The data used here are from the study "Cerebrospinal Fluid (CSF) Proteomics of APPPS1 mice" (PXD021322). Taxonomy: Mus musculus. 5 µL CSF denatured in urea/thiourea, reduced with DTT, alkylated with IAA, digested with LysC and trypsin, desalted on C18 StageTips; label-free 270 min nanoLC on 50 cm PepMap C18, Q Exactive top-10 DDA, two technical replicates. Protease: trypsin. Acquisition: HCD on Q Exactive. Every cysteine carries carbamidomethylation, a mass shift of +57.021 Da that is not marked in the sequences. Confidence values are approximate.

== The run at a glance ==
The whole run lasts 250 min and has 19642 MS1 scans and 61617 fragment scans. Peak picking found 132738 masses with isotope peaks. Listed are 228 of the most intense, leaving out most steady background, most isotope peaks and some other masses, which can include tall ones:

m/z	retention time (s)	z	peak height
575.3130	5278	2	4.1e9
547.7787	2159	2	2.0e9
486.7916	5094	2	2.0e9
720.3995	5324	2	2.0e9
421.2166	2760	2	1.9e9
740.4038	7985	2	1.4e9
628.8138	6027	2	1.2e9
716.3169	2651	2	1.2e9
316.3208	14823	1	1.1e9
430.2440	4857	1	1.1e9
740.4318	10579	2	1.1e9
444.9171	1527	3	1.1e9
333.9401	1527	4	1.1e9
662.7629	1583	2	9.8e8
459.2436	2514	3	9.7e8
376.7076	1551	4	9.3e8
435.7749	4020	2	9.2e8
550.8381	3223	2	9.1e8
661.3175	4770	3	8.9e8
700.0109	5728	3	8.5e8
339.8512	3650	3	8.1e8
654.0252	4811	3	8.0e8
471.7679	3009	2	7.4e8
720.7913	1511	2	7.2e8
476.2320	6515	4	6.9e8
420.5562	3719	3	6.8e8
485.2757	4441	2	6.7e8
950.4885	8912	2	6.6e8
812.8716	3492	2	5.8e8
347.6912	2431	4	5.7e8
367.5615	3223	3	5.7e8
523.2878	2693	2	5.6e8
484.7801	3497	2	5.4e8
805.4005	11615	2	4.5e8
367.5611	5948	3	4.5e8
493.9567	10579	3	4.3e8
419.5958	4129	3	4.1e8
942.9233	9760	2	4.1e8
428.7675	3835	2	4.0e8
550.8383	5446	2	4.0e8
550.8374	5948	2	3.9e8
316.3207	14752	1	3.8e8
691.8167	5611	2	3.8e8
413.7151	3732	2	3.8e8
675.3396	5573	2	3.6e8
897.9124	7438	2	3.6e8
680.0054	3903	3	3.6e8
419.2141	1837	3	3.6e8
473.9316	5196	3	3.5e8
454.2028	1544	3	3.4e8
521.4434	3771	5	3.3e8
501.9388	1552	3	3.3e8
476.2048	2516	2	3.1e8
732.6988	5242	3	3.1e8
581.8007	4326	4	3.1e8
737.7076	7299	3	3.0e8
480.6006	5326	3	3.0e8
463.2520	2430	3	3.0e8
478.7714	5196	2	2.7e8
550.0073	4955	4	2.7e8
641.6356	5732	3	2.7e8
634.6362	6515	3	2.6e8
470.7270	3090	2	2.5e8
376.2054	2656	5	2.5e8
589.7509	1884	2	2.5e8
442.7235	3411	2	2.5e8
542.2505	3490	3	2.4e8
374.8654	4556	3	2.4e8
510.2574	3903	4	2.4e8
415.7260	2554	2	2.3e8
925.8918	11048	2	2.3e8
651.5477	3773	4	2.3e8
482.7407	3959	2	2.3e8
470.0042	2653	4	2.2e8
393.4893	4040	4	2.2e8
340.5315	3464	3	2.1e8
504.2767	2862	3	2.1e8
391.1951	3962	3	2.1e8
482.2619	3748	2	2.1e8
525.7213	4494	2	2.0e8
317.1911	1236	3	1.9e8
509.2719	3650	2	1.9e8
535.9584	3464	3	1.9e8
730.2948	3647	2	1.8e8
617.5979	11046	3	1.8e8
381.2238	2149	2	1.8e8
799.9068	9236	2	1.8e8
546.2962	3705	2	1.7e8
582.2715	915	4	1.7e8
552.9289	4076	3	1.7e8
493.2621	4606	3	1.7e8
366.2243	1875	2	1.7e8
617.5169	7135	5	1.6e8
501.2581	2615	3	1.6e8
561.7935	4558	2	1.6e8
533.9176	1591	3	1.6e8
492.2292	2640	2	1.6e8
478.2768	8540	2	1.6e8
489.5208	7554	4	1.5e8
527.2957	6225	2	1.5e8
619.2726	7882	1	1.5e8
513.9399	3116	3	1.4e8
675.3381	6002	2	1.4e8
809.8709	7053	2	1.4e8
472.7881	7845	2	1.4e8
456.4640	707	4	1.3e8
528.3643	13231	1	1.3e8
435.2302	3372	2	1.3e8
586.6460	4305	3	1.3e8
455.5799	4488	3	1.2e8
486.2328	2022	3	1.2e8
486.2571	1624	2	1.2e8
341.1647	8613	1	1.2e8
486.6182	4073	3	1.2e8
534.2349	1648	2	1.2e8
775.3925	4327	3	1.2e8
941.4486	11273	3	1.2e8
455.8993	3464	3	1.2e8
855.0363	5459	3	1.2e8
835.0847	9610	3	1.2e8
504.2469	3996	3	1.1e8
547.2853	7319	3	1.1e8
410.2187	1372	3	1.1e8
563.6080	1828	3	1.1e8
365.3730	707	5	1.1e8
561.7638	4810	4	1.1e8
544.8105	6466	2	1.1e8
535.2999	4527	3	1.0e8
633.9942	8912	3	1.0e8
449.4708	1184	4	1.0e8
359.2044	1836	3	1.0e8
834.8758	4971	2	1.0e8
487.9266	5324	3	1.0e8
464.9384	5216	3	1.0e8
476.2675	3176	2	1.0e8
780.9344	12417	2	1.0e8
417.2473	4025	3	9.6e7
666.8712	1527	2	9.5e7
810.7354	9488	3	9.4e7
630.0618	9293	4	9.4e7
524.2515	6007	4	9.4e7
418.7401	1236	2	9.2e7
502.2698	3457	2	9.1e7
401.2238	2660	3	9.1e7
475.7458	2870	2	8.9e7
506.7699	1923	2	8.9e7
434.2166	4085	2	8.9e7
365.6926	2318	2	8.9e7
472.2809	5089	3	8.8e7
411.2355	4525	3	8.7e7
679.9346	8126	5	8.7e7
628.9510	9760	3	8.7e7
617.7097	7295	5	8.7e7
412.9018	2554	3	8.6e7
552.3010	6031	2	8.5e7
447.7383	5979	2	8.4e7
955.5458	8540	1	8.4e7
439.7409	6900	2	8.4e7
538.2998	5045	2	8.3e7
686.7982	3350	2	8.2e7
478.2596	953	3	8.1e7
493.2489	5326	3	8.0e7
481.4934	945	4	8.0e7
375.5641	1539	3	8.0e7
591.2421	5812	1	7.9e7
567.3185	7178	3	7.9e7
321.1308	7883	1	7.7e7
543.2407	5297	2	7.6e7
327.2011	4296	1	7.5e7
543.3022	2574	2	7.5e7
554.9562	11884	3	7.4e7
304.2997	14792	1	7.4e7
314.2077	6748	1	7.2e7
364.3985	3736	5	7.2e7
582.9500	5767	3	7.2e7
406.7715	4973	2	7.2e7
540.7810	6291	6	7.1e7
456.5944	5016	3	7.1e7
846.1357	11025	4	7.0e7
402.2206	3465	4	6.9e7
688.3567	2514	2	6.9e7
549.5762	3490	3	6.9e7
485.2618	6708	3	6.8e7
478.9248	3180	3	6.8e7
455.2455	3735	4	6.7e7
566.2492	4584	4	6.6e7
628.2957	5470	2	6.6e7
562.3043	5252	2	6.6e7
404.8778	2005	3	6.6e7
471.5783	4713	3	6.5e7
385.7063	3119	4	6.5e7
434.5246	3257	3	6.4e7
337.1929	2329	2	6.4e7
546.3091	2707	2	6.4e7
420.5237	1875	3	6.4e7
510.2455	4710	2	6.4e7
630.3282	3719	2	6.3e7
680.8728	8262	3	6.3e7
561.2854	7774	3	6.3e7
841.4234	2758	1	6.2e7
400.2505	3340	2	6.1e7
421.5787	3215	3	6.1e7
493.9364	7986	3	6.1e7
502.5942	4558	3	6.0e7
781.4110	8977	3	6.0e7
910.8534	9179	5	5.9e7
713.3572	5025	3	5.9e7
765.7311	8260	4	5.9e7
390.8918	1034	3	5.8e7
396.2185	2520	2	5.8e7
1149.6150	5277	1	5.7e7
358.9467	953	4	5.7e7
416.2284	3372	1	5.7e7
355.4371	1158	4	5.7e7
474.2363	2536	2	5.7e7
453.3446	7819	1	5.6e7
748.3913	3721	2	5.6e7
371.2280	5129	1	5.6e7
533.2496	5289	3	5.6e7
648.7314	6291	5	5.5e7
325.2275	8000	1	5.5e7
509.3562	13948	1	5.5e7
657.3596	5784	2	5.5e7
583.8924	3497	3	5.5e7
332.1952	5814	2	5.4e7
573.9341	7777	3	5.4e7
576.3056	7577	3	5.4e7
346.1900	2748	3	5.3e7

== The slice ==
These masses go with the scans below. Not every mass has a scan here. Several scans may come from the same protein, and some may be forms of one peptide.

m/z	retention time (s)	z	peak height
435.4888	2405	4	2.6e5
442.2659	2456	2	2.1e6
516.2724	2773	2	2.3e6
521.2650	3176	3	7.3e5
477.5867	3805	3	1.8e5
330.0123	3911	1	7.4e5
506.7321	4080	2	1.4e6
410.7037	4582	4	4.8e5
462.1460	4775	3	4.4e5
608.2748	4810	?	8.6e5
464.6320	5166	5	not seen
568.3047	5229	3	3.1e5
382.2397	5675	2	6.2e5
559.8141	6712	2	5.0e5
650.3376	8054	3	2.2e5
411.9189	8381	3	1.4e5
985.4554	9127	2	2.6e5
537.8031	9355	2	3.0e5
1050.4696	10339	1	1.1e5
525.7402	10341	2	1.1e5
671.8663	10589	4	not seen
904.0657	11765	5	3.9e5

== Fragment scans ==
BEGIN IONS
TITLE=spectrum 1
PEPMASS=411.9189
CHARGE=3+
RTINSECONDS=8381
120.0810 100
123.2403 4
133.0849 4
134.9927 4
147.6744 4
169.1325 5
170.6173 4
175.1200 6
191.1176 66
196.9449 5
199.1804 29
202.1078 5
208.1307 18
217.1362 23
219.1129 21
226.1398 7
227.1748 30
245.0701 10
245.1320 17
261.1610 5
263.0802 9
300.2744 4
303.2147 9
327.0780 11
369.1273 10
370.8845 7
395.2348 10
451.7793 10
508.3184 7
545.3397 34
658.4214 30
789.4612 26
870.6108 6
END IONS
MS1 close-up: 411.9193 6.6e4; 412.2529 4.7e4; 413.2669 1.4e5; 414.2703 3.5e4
Sequences that fit:
- AFLLMILEKR	0.99
Interpreted peaks:
ion	m/z
y1	175.1200
y2	303.2147
y4	545.3397
y5	658.4214
y6	789.4612
y6²⁺	395.2348
y7²⁺	451.7793
y8²⁺	508.3184
b2	219.1129
a2	191.1176
internal-LL-CO	199.1804
internal-LM-CO	217.1362
internal-LL	227.1748
internal-LM	245.1320
internal-FL	261.1610
immonium F	120.0810

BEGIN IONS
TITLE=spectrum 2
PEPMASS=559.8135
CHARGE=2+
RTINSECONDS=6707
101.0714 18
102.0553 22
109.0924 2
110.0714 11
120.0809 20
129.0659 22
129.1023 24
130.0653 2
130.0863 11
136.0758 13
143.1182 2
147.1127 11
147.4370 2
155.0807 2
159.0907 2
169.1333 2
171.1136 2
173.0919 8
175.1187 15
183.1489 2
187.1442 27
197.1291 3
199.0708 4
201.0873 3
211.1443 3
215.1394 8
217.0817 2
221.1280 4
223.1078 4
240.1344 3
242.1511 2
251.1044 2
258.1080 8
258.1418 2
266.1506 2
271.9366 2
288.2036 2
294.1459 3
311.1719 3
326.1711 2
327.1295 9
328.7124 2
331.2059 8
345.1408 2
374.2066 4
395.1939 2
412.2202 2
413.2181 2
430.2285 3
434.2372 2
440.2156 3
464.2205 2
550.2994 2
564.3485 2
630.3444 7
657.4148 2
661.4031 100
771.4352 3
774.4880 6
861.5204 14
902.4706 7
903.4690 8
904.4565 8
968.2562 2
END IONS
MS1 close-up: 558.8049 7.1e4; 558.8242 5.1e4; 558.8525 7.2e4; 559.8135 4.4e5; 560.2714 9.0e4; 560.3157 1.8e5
Sequences that fit:
- GAESLPIYLR	0.99
Interpreted peaks:
ion	m/z
y1	175.1187
y2	288.2036
y4	564.3485
y5	661.4031
y5²⁺	331.2059
y6	774.4880
y7	861.5204
b2	129.0659
b3	258.1080
b4	345.1408
y3-NH3	434.2372
b4-H2O	327.1295
b5-H2O	440.2156
a2	101.0714
internal-AE-CO	173.0919
internal-LP-CO	183.1489
internal-ES-H2O	199.0708
internal-AE	201.0873
internal-LP	211.1443
internal-ES	217.0817
internal-PIY	374.2066
immonium E	102.0553
immonium Y	136.0758

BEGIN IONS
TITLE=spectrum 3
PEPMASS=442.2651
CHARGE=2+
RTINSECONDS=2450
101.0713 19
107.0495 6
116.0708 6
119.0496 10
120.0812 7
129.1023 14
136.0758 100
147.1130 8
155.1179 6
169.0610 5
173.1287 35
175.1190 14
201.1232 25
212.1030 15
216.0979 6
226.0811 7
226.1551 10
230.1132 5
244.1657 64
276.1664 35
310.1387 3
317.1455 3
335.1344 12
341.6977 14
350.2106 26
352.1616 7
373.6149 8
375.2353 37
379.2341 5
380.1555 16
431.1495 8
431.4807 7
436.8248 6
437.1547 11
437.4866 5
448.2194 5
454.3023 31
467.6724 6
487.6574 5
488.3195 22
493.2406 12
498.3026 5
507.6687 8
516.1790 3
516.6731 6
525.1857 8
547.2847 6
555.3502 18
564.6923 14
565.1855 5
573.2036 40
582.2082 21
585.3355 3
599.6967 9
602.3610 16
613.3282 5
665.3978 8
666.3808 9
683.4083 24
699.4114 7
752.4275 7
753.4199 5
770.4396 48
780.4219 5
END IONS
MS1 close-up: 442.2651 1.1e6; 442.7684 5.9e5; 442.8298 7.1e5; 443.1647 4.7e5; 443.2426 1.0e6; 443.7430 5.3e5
Sequences that fit:
- LSQTPLPK	0.99
Interpreted peaks:
ion	m/z
y1	147.1130
y2	244.1657
y4	454.3023
y5	555.3502
y6	683.4083
y7	770.4396
b2	201.1232
y1-H2O	129.1023
y2-H2O	226.1551
y6-H2O	665.3978
y6-NH3	666.3808
y7-H2O	752.4275
y7-NH3	753.4199
a2	173.1287
internal-SQT	317.1455
immonium Q	101.0713

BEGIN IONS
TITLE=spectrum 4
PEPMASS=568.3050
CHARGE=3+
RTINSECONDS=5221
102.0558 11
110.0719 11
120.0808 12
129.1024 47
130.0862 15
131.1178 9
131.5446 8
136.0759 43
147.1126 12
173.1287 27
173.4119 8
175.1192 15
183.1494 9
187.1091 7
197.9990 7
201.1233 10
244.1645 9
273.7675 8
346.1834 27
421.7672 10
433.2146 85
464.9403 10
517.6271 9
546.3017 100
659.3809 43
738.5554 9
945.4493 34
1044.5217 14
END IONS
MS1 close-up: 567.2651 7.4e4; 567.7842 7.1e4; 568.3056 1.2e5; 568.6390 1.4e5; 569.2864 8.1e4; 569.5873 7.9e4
Sequences that fit:
- SLKEISDGDVIISGNR	0.90
Interpreted peaks:
ion	m/z
y1	175.1192
y3	346.1834
y4	433.2146
y5	546.3017
y6	659.3809
b2	201.1233
b9	945.4493
b10	1044.5217
a2	173.1287
immonium E	102.0558

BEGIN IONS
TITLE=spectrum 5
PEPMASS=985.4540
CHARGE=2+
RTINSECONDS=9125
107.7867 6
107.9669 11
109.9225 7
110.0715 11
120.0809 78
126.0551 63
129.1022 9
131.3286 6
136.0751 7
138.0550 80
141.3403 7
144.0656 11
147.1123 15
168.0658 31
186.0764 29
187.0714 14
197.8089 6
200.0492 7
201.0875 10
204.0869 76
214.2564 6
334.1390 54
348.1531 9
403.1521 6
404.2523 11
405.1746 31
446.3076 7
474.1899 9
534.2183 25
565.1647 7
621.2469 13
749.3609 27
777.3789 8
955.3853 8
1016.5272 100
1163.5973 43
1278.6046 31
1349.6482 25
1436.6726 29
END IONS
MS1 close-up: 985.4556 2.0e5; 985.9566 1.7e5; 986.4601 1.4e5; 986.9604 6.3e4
Sequences that fit:
- DAFAESADFPGITEDSGLK	0.99
Interpreted peaks:
ion	m/z
y1	147.1123
y4	404.2523
y7	749.3609
y10	1016.5272
y11	1163.5973
y12	1278.6046
y13	1349.6482
y14	1436.6726
b2	187.0714
b3	334.1390
b4	405.1746
b5	534.2183
b6	621.2469
y1-H2O	129.1022
internal-AE	201.0875
internal-FAE	348.1531
immonium F	120.0809

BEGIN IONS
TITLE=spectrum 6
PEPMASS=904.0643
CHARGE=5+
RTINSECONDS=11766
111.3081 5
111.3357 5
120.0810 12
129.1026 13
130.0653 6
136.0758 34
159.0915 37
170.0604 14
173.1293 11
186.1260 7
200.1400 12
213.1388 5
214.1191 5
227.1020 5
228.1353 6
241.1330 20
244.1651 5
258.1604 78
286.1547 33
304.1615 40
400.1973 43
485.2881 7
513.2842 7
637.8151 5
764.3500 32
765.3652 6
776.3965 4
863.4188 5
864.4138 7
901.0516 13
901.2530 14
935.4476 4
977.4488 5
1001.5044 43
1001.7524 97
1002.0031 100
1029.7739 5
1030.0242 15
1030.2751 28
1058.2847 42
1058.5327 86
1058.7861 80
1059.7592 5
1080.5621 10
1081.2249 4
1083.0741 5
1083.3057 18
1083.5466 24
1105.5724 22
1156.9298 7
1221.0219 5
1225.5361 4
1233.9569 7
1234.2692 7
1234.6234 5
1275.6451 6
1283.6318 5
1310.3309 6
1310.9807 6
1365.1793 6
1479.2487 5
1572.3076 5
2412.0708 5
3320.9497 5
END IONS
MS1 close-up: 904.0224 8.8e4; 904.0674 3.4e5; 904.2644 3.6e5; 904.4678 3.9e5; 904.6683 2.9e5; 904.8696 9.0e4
Sequences that fit:
- WVNLPEESLLRPAYVVPWRDPWEPFYVAGGKVPTFDER isolated at M+1	0.60
Interpreted peaks:
ion	m/z
y2	304.1615
y6	764.3500
y7	863.4188
y10	1105.5724
y12	1275.6451
b2	286.1547
b3	400.1973
b4	513.2842
a2	258.1604
a4	485.2881
internal-VAG	228.1353
immonium F	120.0810
immonium Y	136.0758
immonium W	159.0915

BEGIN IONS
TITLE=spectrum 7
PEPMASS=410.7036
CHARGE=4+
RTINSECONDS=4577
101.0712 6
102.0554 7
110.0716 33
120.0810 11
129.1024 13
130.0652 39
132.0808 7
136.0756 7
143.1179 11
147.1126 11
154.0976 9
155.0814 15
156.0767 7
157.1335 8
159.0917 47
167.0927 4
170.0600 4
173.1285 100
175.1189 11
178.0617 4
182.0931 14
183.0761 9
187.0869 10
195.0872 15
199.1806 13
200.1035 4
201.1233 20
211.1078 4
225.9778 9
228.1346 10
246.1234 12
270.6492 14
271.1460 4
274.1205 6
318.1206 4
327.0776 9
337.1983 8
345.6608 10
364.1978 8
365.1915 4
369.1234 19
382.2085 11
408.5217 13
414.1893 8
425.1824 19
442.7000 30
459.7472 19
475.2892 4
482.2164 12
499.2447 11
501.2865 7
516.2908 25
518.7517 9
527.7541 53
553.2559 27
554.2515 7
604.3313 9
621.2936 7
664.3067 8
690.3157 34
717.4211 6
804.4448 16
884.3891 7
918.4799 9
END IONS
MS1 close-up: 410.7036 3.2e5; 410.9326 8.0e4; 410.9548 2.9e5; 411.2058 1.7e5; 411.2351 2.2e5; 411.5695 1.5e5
Sequences that fit:
- QALSWGLGHHAFCR	0.99
Interpreted peaks:
ion	m/z
y1	175.1189
y3	482.2164
y4	553.2559
y5	690.3157
y5²⁺	345.6608
y6²⁺	414.1893
y7	884.3891
y7²⁺	442.7000
y8²⁺	499.2447
y9²⁺	527.7541
y11²⁺	664.3067
b2	200.1035
y2-NH3	318.1206
b2-H2O	182.0931
b2-NH3	183.0761
b4-H2O	382.2085
a1	101.0712
internal-GLG	228.1346
internal-GLGH	365.1915
immonium H	110.0716
immonium F	120.0810
immonium W	159.0917

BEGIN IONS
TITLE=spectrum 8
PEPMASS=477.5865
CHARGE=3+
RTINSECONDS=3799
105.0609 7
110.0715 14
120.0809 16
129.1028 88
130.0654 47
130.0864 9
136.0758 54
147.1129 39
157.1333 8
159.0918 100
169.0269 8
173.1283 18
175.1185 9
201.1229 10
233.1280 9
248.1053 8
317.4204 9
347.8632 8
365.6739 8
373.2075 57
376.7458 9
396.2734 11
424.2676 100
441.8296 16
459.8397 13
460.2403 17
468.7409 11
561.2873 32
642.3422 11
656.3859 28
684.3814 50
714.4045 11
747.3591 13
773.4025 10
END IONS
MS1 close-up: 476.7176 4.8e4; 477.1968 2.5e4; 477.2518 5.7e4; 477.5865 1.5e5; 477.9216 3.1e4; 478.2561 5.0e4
Sequences that fit:
- RPVAPYWTSPEK	0.99
Interpreted peaks:
ion	m/z
y1	147.1129
y3	373.2075
y4	460.2403
y5	561.2873
y6	747.3591
b4	424.2676
b6	684.3814
y1-H2O	129.1028
y1-NH3	130.0864
y6-NH3²⁺	365.6739
a4	396.2734
a6	656.3859
immonium Y	136.0758
immonium W	159.0918

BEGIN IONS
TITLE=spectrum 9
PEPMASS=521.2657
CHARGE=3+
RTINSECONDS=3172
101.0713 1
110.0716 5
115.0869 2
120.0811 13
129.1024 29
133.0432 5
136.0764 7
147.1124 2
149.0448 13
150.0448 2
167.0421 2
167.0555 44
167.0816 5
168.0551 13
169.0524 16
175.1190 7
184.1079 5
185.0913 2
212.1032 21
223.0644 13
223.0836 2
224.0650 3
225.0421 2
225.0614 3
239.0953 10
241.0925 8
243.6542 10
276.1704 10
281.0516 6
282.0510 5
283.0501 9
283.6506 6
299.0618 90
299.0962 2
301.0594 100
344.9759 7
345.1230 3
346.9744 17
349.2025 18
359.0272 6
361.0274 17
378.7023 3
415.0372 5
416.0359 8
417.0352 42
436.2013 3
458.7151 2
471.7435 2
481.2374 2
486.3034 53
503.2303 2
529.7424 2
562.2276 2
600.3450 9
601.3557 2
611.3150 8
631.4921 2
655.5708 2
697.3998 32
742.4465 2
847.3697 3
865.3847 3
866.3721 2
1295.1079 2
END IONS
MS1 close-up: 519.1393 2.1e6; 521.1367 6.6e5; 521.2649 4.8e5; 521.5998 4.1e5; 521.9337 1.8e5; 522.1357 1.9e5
Sequences that fit:
- FKCPSSGTPNPTLR	0.90
Interpreted peaks:
ion	m/z
y1	175.1190
y4	486.3034
y4²⁺	243.6542
y5	600.3450
y6	697.3998
y6²⁺	349.2025
b2	276.1704
b3	436.2013
b8	865.3847
b8-H2O	847.3697
b10-H2O²⁺	529.7424
internal-CPS	345.1230
immonium F	120.0811
immonium C(cam)	133.0432

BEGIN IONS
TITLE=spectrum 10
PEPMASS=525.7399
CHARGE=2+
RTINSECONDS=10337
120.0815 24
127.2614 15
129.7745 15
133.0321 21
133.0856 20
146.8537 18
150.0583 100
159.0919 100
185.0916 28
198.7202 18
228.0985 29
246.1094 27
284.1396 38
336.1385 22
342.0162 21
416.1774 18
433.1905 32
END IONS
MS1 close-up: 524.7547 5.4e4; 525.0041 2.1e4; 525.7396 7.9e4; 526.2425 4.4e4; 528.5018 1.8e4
Sequences that fit:
- STGVWSPWM	0.95
Interpreted peaks:
ion	m/z
y1	150.0583
y2	336.1385
y3	433.1905
b3	246.1094
b3-H2O	228.0985
internal-SP	185.0916
internal-PW	284.1396
immonium W	159.0919

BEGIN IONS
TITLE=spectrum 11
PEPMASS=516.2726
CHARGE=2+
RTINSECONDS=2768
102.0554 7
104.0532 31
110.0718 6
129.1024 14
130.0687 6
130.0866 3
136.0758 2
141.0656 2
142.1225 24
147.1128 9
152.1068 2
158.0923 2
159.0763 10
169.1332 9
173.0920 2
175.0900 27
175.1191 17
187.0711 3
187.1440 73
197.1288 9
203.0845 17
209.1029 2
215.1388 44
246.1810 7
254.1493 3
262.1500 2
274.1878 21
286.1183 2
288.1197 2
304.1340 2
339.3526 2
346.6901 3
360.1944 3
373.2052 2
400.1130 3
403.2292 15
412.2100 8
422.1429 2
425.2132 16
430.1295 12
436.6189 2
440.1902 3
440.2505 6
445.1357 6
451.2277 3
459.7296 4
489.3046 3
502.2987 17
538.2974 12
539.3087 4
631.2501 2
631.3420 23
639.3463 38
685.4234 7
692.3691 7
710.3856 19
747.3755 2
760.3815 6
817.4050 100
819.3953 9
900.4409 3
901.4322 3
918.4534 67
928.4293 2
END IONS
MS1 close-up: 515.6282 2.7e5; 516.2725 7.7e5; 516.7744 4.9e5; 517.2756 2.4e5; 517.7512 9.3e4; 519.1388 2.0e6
Sequences that fit:
- ITGEEVEVR	0.99
Interpreted peaks:
ion	m/z
y1	175.1191
y2	274.1878
y3	403.2292
y4	502.2987
y5	631.3420
y6	760.3815
y7	817.4050
y8	918.4534
y8²⁺	459.7296
b2	215.1388
y1-NH3	158.0923
y8-H2O	900.4409
y8-NH3	901.4322
b2-H2O	197.1288
b3-H2O	254.1493
a2	187.1440
internal-TG-H2O	141.0656
internal-TG	159.0763
internal-GE	187.0711
internal-TGE	288.1197
immonium E	102.0554

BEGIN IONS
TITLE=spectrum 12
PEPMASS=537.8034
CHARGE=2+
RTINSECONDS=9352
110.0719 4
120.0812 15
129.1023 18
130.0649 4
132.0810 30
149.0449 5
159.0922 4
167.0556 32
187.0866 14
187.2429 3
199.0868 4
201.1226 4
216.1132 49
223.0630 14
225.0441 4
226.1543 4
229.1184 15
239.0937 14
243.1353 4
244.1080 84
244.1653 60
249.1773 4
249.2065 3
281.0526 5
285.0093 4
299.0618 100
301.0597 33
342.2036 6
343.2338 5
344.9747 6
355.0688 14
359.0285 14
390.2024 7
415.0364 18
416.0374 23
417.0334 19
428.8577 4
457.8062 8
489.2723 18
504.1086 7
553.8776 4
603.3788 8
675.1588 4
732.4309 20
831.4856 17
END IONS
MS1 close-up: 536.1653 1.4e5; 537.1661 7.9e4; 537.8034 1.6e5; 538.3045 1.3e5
Sequences that fit:
- GWVELFVPK	0.99
Interpreted peaks:
ion	m/z
y2	244.1653
y3	343.2338
y5	603.3788
y6	732.4309
y7	831.4856
b2	244.1080
y1-H2O	129.1023
y2-H2O	226.1543
a2	216.1132
internal-VEL	342.2036
internal-ELF	390.2024
internal-VELF	489.2723
immonium F	120.0812
immonium W	159.0922

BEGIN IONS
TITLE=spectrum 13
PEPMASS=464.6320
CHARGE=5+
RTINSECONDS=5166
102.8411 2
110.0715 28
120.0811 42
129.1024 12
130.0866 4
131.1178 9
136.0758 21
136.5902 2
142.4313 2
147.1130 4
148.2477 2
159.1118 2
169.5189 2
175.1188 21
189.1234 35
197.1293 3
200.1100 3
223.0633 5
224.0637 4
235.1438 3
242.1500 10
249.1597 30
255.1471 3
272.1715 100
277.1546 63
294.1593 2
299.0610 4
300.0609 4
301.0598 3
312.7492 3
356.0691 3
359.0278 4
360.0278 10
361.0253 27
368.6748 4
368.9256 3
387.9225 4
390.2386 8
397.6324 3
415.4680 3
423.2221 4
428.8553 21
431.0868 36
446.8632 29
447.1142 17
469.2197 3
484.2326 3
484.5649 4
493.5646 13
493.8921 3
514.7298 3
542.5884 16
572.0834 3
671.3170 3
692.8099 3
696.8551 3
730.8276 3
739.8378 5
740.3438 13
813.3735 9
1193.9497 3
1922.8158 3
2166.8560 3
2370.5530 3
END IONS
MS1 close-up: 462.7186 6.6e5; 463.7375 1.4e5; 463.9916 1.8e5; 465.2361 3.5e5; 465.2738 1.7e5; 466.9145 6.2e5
Sequences that fit:
- LQYYHEHSVPSHFPPLDPR	0.90
Interpreted peaks:
ion	m/z
y1	175.1188
y2	272.1715
y2²⁺	136.5902
b2	242.1500
b11²⁺	671.3170
b12²⁺	739.8378
b12³⁺	493.5646
b13²⁺	813.3735
b13³⁺	542.5884
y2-NH3	255.1471
internal-PPLD	423.2221
internal-PSHF	469.2197
immonium H	110.0715
immonium F	120.0811
immonium Y	136.0758

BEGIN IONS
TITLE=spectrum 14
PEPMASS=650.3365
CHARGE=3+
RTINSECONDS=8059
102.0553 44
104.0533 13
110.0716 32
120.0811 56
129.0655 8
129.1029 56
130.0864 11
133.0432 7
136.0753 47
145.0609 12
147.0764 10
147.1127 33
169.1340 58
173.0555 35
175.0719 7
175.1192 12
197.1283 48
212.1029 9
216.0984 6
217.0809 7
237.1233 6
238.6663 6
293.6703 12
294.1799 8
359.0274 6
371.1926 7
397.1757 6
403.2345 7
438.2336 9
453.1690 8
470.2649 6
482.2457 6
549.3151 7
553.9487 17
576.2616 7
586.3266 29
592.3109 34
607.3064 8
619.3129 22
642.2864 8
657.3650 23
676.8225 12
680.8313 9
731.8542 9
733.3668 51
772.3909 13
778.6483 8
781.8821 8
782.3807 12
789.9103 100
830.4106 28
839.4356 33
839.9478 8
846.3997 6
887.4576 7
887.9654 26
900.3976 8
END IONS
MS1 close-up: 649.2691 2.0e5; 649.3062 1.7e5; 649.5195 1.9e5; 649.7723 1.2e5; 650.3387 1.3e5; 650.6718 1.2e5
Sequences that fit:
- SSPVIIDASTAIDAPSNLR plus a sodium ion in place of a proton (+21.982 Da), site not determined	0.90
Interpreted peaks:
ion	m/z
y1	175.1192
y5	586.3266
y5²⁺	293.6703
y6	657.3650
y12²⁺	619.3129
y13²⁺	676.8225
y14²⁺	733.3668
y15²⁺	789.9103
y16²⁺	839.4356
y17²⁺	887.9654
y17³⁺	592.3109
b2	175.0719
b4	371.1926
a2	147.0764

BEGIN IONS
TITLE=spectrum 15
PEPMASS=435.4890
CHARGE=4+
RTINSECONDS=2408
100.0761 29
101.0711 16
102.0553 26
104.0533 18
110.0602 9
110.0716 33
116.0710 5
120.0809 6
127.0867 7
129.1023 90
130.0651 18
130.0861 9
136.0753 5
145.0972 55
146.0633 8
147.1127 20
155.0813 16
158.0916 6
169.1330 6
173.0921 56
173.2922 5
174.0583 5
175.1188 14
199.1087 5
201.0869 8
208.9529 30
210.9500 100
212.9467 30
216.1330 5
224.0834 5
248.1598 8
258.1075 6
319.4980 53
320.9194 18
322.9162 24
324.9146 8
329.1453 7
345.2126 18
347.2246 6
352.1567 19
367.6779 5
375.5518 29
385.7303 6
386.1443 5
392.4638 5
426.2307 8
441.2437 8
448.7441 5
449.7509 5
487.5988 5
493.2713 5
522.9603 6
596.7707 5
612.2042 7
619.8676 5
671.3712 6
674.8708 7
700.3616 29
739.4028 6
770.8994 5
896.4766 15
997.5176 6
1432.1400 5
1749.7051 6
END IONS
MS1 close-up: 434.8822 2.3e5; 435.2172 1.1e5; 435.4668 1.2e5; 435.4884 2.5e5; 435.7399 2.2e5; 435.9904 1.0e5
Sequences that fit: unknown

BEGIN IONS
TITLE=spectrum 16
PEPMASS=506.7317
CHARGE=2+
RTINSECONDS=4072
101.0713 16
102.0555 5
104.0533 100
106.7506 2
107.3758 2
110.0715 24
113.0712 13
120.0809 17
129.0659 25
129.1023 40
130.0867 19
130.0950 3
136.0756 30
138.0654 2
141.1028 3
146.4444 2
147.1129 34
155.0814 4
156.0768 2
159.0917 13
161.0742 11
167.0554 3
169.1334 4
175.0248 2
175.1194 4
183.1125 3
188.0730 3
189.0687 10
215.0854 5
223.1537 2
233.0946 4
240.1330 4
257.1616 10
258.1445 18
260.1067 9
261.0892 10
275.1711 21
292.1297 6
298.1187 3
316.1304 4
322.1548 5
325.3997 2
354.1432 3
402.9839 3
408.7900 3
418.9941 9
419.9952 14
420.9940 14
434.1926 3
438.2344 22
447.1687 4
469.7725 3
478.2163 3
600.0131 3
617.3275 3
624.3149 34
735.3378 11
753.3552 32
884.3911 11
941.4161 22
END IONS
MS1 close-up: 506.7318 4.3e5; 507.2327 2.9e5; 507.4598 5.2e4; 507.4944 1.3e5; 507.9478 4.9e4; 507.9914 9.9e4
Sequences that fit:
- AGMEWYQK	0.99
Interpreted peaks:
ion	m/z
y1	147.1129
y2	275.1711
y3	438.2344
y4	624.3149
y5	753.3552
y6	884.3911
y7	941.4161
b2	129.0659
b3	260.1067
y1-H2O	129.1023
y1-NH3	130.0867
y2-H2O	257.1616
y2-NH3	258.1445
y6-NH3²⁺	434.1926
a2	101.0713
internal-GM-CO	161.0742
internal-GM	189.0687
internal-ME-CO	233.0946
internal-ME	261.0892
internal-YQ	292.1297
internal-EW-H2O	298.1187
internal-EW	316.1304
internal-MEW	447.1687
immonium E	102.0555
immonium M	104.0533
immonium Y	136.0756
immonium W	159.0917

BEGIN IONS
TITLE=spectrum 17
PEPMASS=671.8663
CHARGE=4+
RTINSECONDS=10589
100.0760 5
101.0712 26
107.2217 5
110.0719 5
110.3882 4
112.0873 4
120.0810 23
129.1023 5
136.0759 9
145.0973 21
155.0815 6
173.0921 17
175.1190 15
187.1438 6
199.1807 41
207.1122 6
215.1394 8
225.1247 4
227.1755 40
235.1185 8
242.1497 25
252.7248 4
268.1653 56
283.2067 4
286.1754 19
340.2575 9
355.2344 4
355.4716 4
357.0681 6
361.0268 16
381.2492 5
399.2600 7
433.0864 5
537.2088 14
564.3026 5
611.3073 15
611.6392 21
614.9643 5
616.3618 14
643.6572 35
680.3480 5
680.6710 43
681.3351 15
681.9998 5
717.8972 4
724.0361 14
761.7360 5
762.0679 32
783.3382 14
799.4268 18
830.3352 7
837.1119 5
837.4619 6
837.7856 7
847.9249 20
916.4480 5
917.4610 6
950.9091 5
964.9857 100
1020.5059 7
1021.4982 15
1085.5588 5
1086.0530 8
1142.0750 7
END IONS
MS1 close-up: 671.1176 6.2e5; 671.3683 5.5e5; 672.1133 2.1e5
Sequences that fit: no peptide assigned

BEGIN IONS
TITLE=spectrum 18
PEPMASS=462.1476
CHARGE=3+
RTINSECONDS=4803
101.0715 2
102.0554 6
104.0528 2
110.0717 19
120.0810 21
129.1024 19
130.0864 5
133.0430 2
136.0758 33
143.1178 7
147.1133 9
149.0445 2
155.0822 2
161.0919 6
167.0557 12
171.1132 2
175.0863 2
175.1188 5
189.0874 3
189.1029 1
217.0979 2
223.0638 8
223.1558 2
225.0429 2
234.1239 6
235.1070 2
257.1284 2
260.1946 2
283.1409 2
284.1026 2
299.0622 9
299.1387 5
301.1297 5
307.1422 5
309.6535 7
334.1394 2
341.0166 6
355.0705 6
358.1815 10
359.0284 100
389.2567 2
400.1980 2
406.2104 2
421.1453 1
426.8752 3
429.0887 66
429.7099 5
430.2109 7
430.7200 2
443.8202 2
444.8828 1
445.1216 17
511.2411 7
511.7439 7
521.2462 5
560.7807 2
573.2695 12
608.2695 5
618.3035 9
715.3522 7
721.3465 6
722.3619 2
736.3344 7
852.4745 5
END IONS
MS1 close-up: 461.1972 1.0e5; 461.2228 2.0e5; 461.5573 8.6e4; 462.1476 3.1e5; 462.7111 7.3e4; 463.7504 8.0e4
Sequences that fit: no peptide assigned

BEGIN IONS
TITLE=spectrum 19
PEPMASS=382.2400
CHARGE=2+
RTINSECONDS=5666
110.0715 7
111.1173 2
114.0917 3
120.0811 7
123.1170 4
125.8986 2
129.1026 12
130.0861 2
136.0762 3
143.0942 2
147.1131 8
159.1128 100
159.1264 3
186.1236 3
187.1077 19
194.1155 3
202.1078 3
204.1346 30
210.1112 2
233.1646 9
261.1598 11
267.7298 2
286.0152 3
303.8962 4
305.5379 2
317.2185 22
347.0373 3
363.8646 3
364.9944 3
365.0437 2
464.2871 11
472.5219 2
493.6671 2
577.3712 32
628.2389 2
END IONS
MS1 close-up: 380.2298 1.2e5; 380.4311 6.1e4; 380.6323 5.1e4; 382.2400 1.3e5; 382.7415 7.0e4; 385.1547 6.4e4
Sequences that fit:
- SVLFLGK	0.98
Interpreted peaks:
ion	m/z
y1	147.1131
y2	204.1346
y3	317.2185
y4	464.2871
y5	577.3712
b2	187.1077
y1-H2O	129.1026
y1-NH3	130.0861
y2-H2O	186.1236
a2	159.1128
internal-LF-CO	233.1646
internal-LF	261.1598
immonium F	120.0811

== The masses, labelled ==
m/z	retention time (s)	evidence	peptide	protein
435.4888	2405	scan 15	no label	-
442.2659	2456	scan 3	LSQTPLPK	RIKEN cDNA D430041D05 gene (A0A2R8VKG2)
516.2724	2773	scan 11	ITGEEVEVR	Fgfr1
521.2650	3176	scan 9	FKCPSSGTPNPTLR	Fgfr1
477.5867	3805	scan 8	RPVAPYWTSPEK	Fgfr1
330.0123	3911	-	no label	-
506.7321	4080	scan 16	AGMEWYQK	Dpt
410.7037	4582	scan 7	QALSWGLGHHAFCR	F12
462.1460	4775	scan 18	no label	-
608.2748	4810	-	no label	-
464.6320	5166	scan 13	LQYYHEHSVPSHFPPLDPR	Arsb
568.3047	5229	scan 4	SLKEISDGDVIISGNR	Egfr
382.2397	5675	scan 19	SVLFLGK	Serpina7 (or a close relative)
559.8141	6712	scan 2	GAESLPIYLR	RIKEN cDNA D430041D05 gene (A0A2R8VKG2)
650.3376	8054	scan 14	SSPVIIDASTAIDAPSNLR with a sodium ion in place of a proton (+21.982 Da) (unlocalised)	Fn1
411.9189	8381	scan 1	AFLLMILEKR	Serpina7
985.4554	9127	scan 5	DAFAESADFPGITEDSGLK	Serpina7
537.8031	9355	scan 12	GWVELFVPK	Serpina7
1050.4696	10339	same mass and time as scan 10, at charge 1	STGVWSPWM	Arsb
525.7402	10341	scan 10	STGVWSPWM	Arsb
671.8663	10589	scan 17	no label	-
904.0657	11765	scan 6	WVNLPEESLLRPAYVVPWRDPWEPFYVAGGKVPTFDER isolated at M+1 (uncertain)	B4gat1, if the peptide is right

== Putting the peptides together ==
- Scans 1, 5, 12 and 19: 4 peptides of Thyroxine-binding globulin (Serpina7, P61939). These scans cover residues 302-310, 330-348, 393-402 and 405-411 of its 418 residues. 1 of the peptides could also come from a close relative.
- Scans 2 and 3: 2 peptides of RIKEN cDNA D430041D05 gene (D430041D05Rik, A0A2R8VKG2). These scans cover residues 98-105 and 356-365 of its 2099 residues.
- Scans 8, 9 and 11: 3 peptides of Fibroblast growth factor receptor 1 (Fgfr1, P16092). These scans cover residues 81-89, 149-160 and 176-189 of its 822 residues.
- Scans 10 and 13: 2 peptides of Arylsulfatase B (Arsb, P50429). These scans cover residues 503-521 and 526-534 of its 534 residues.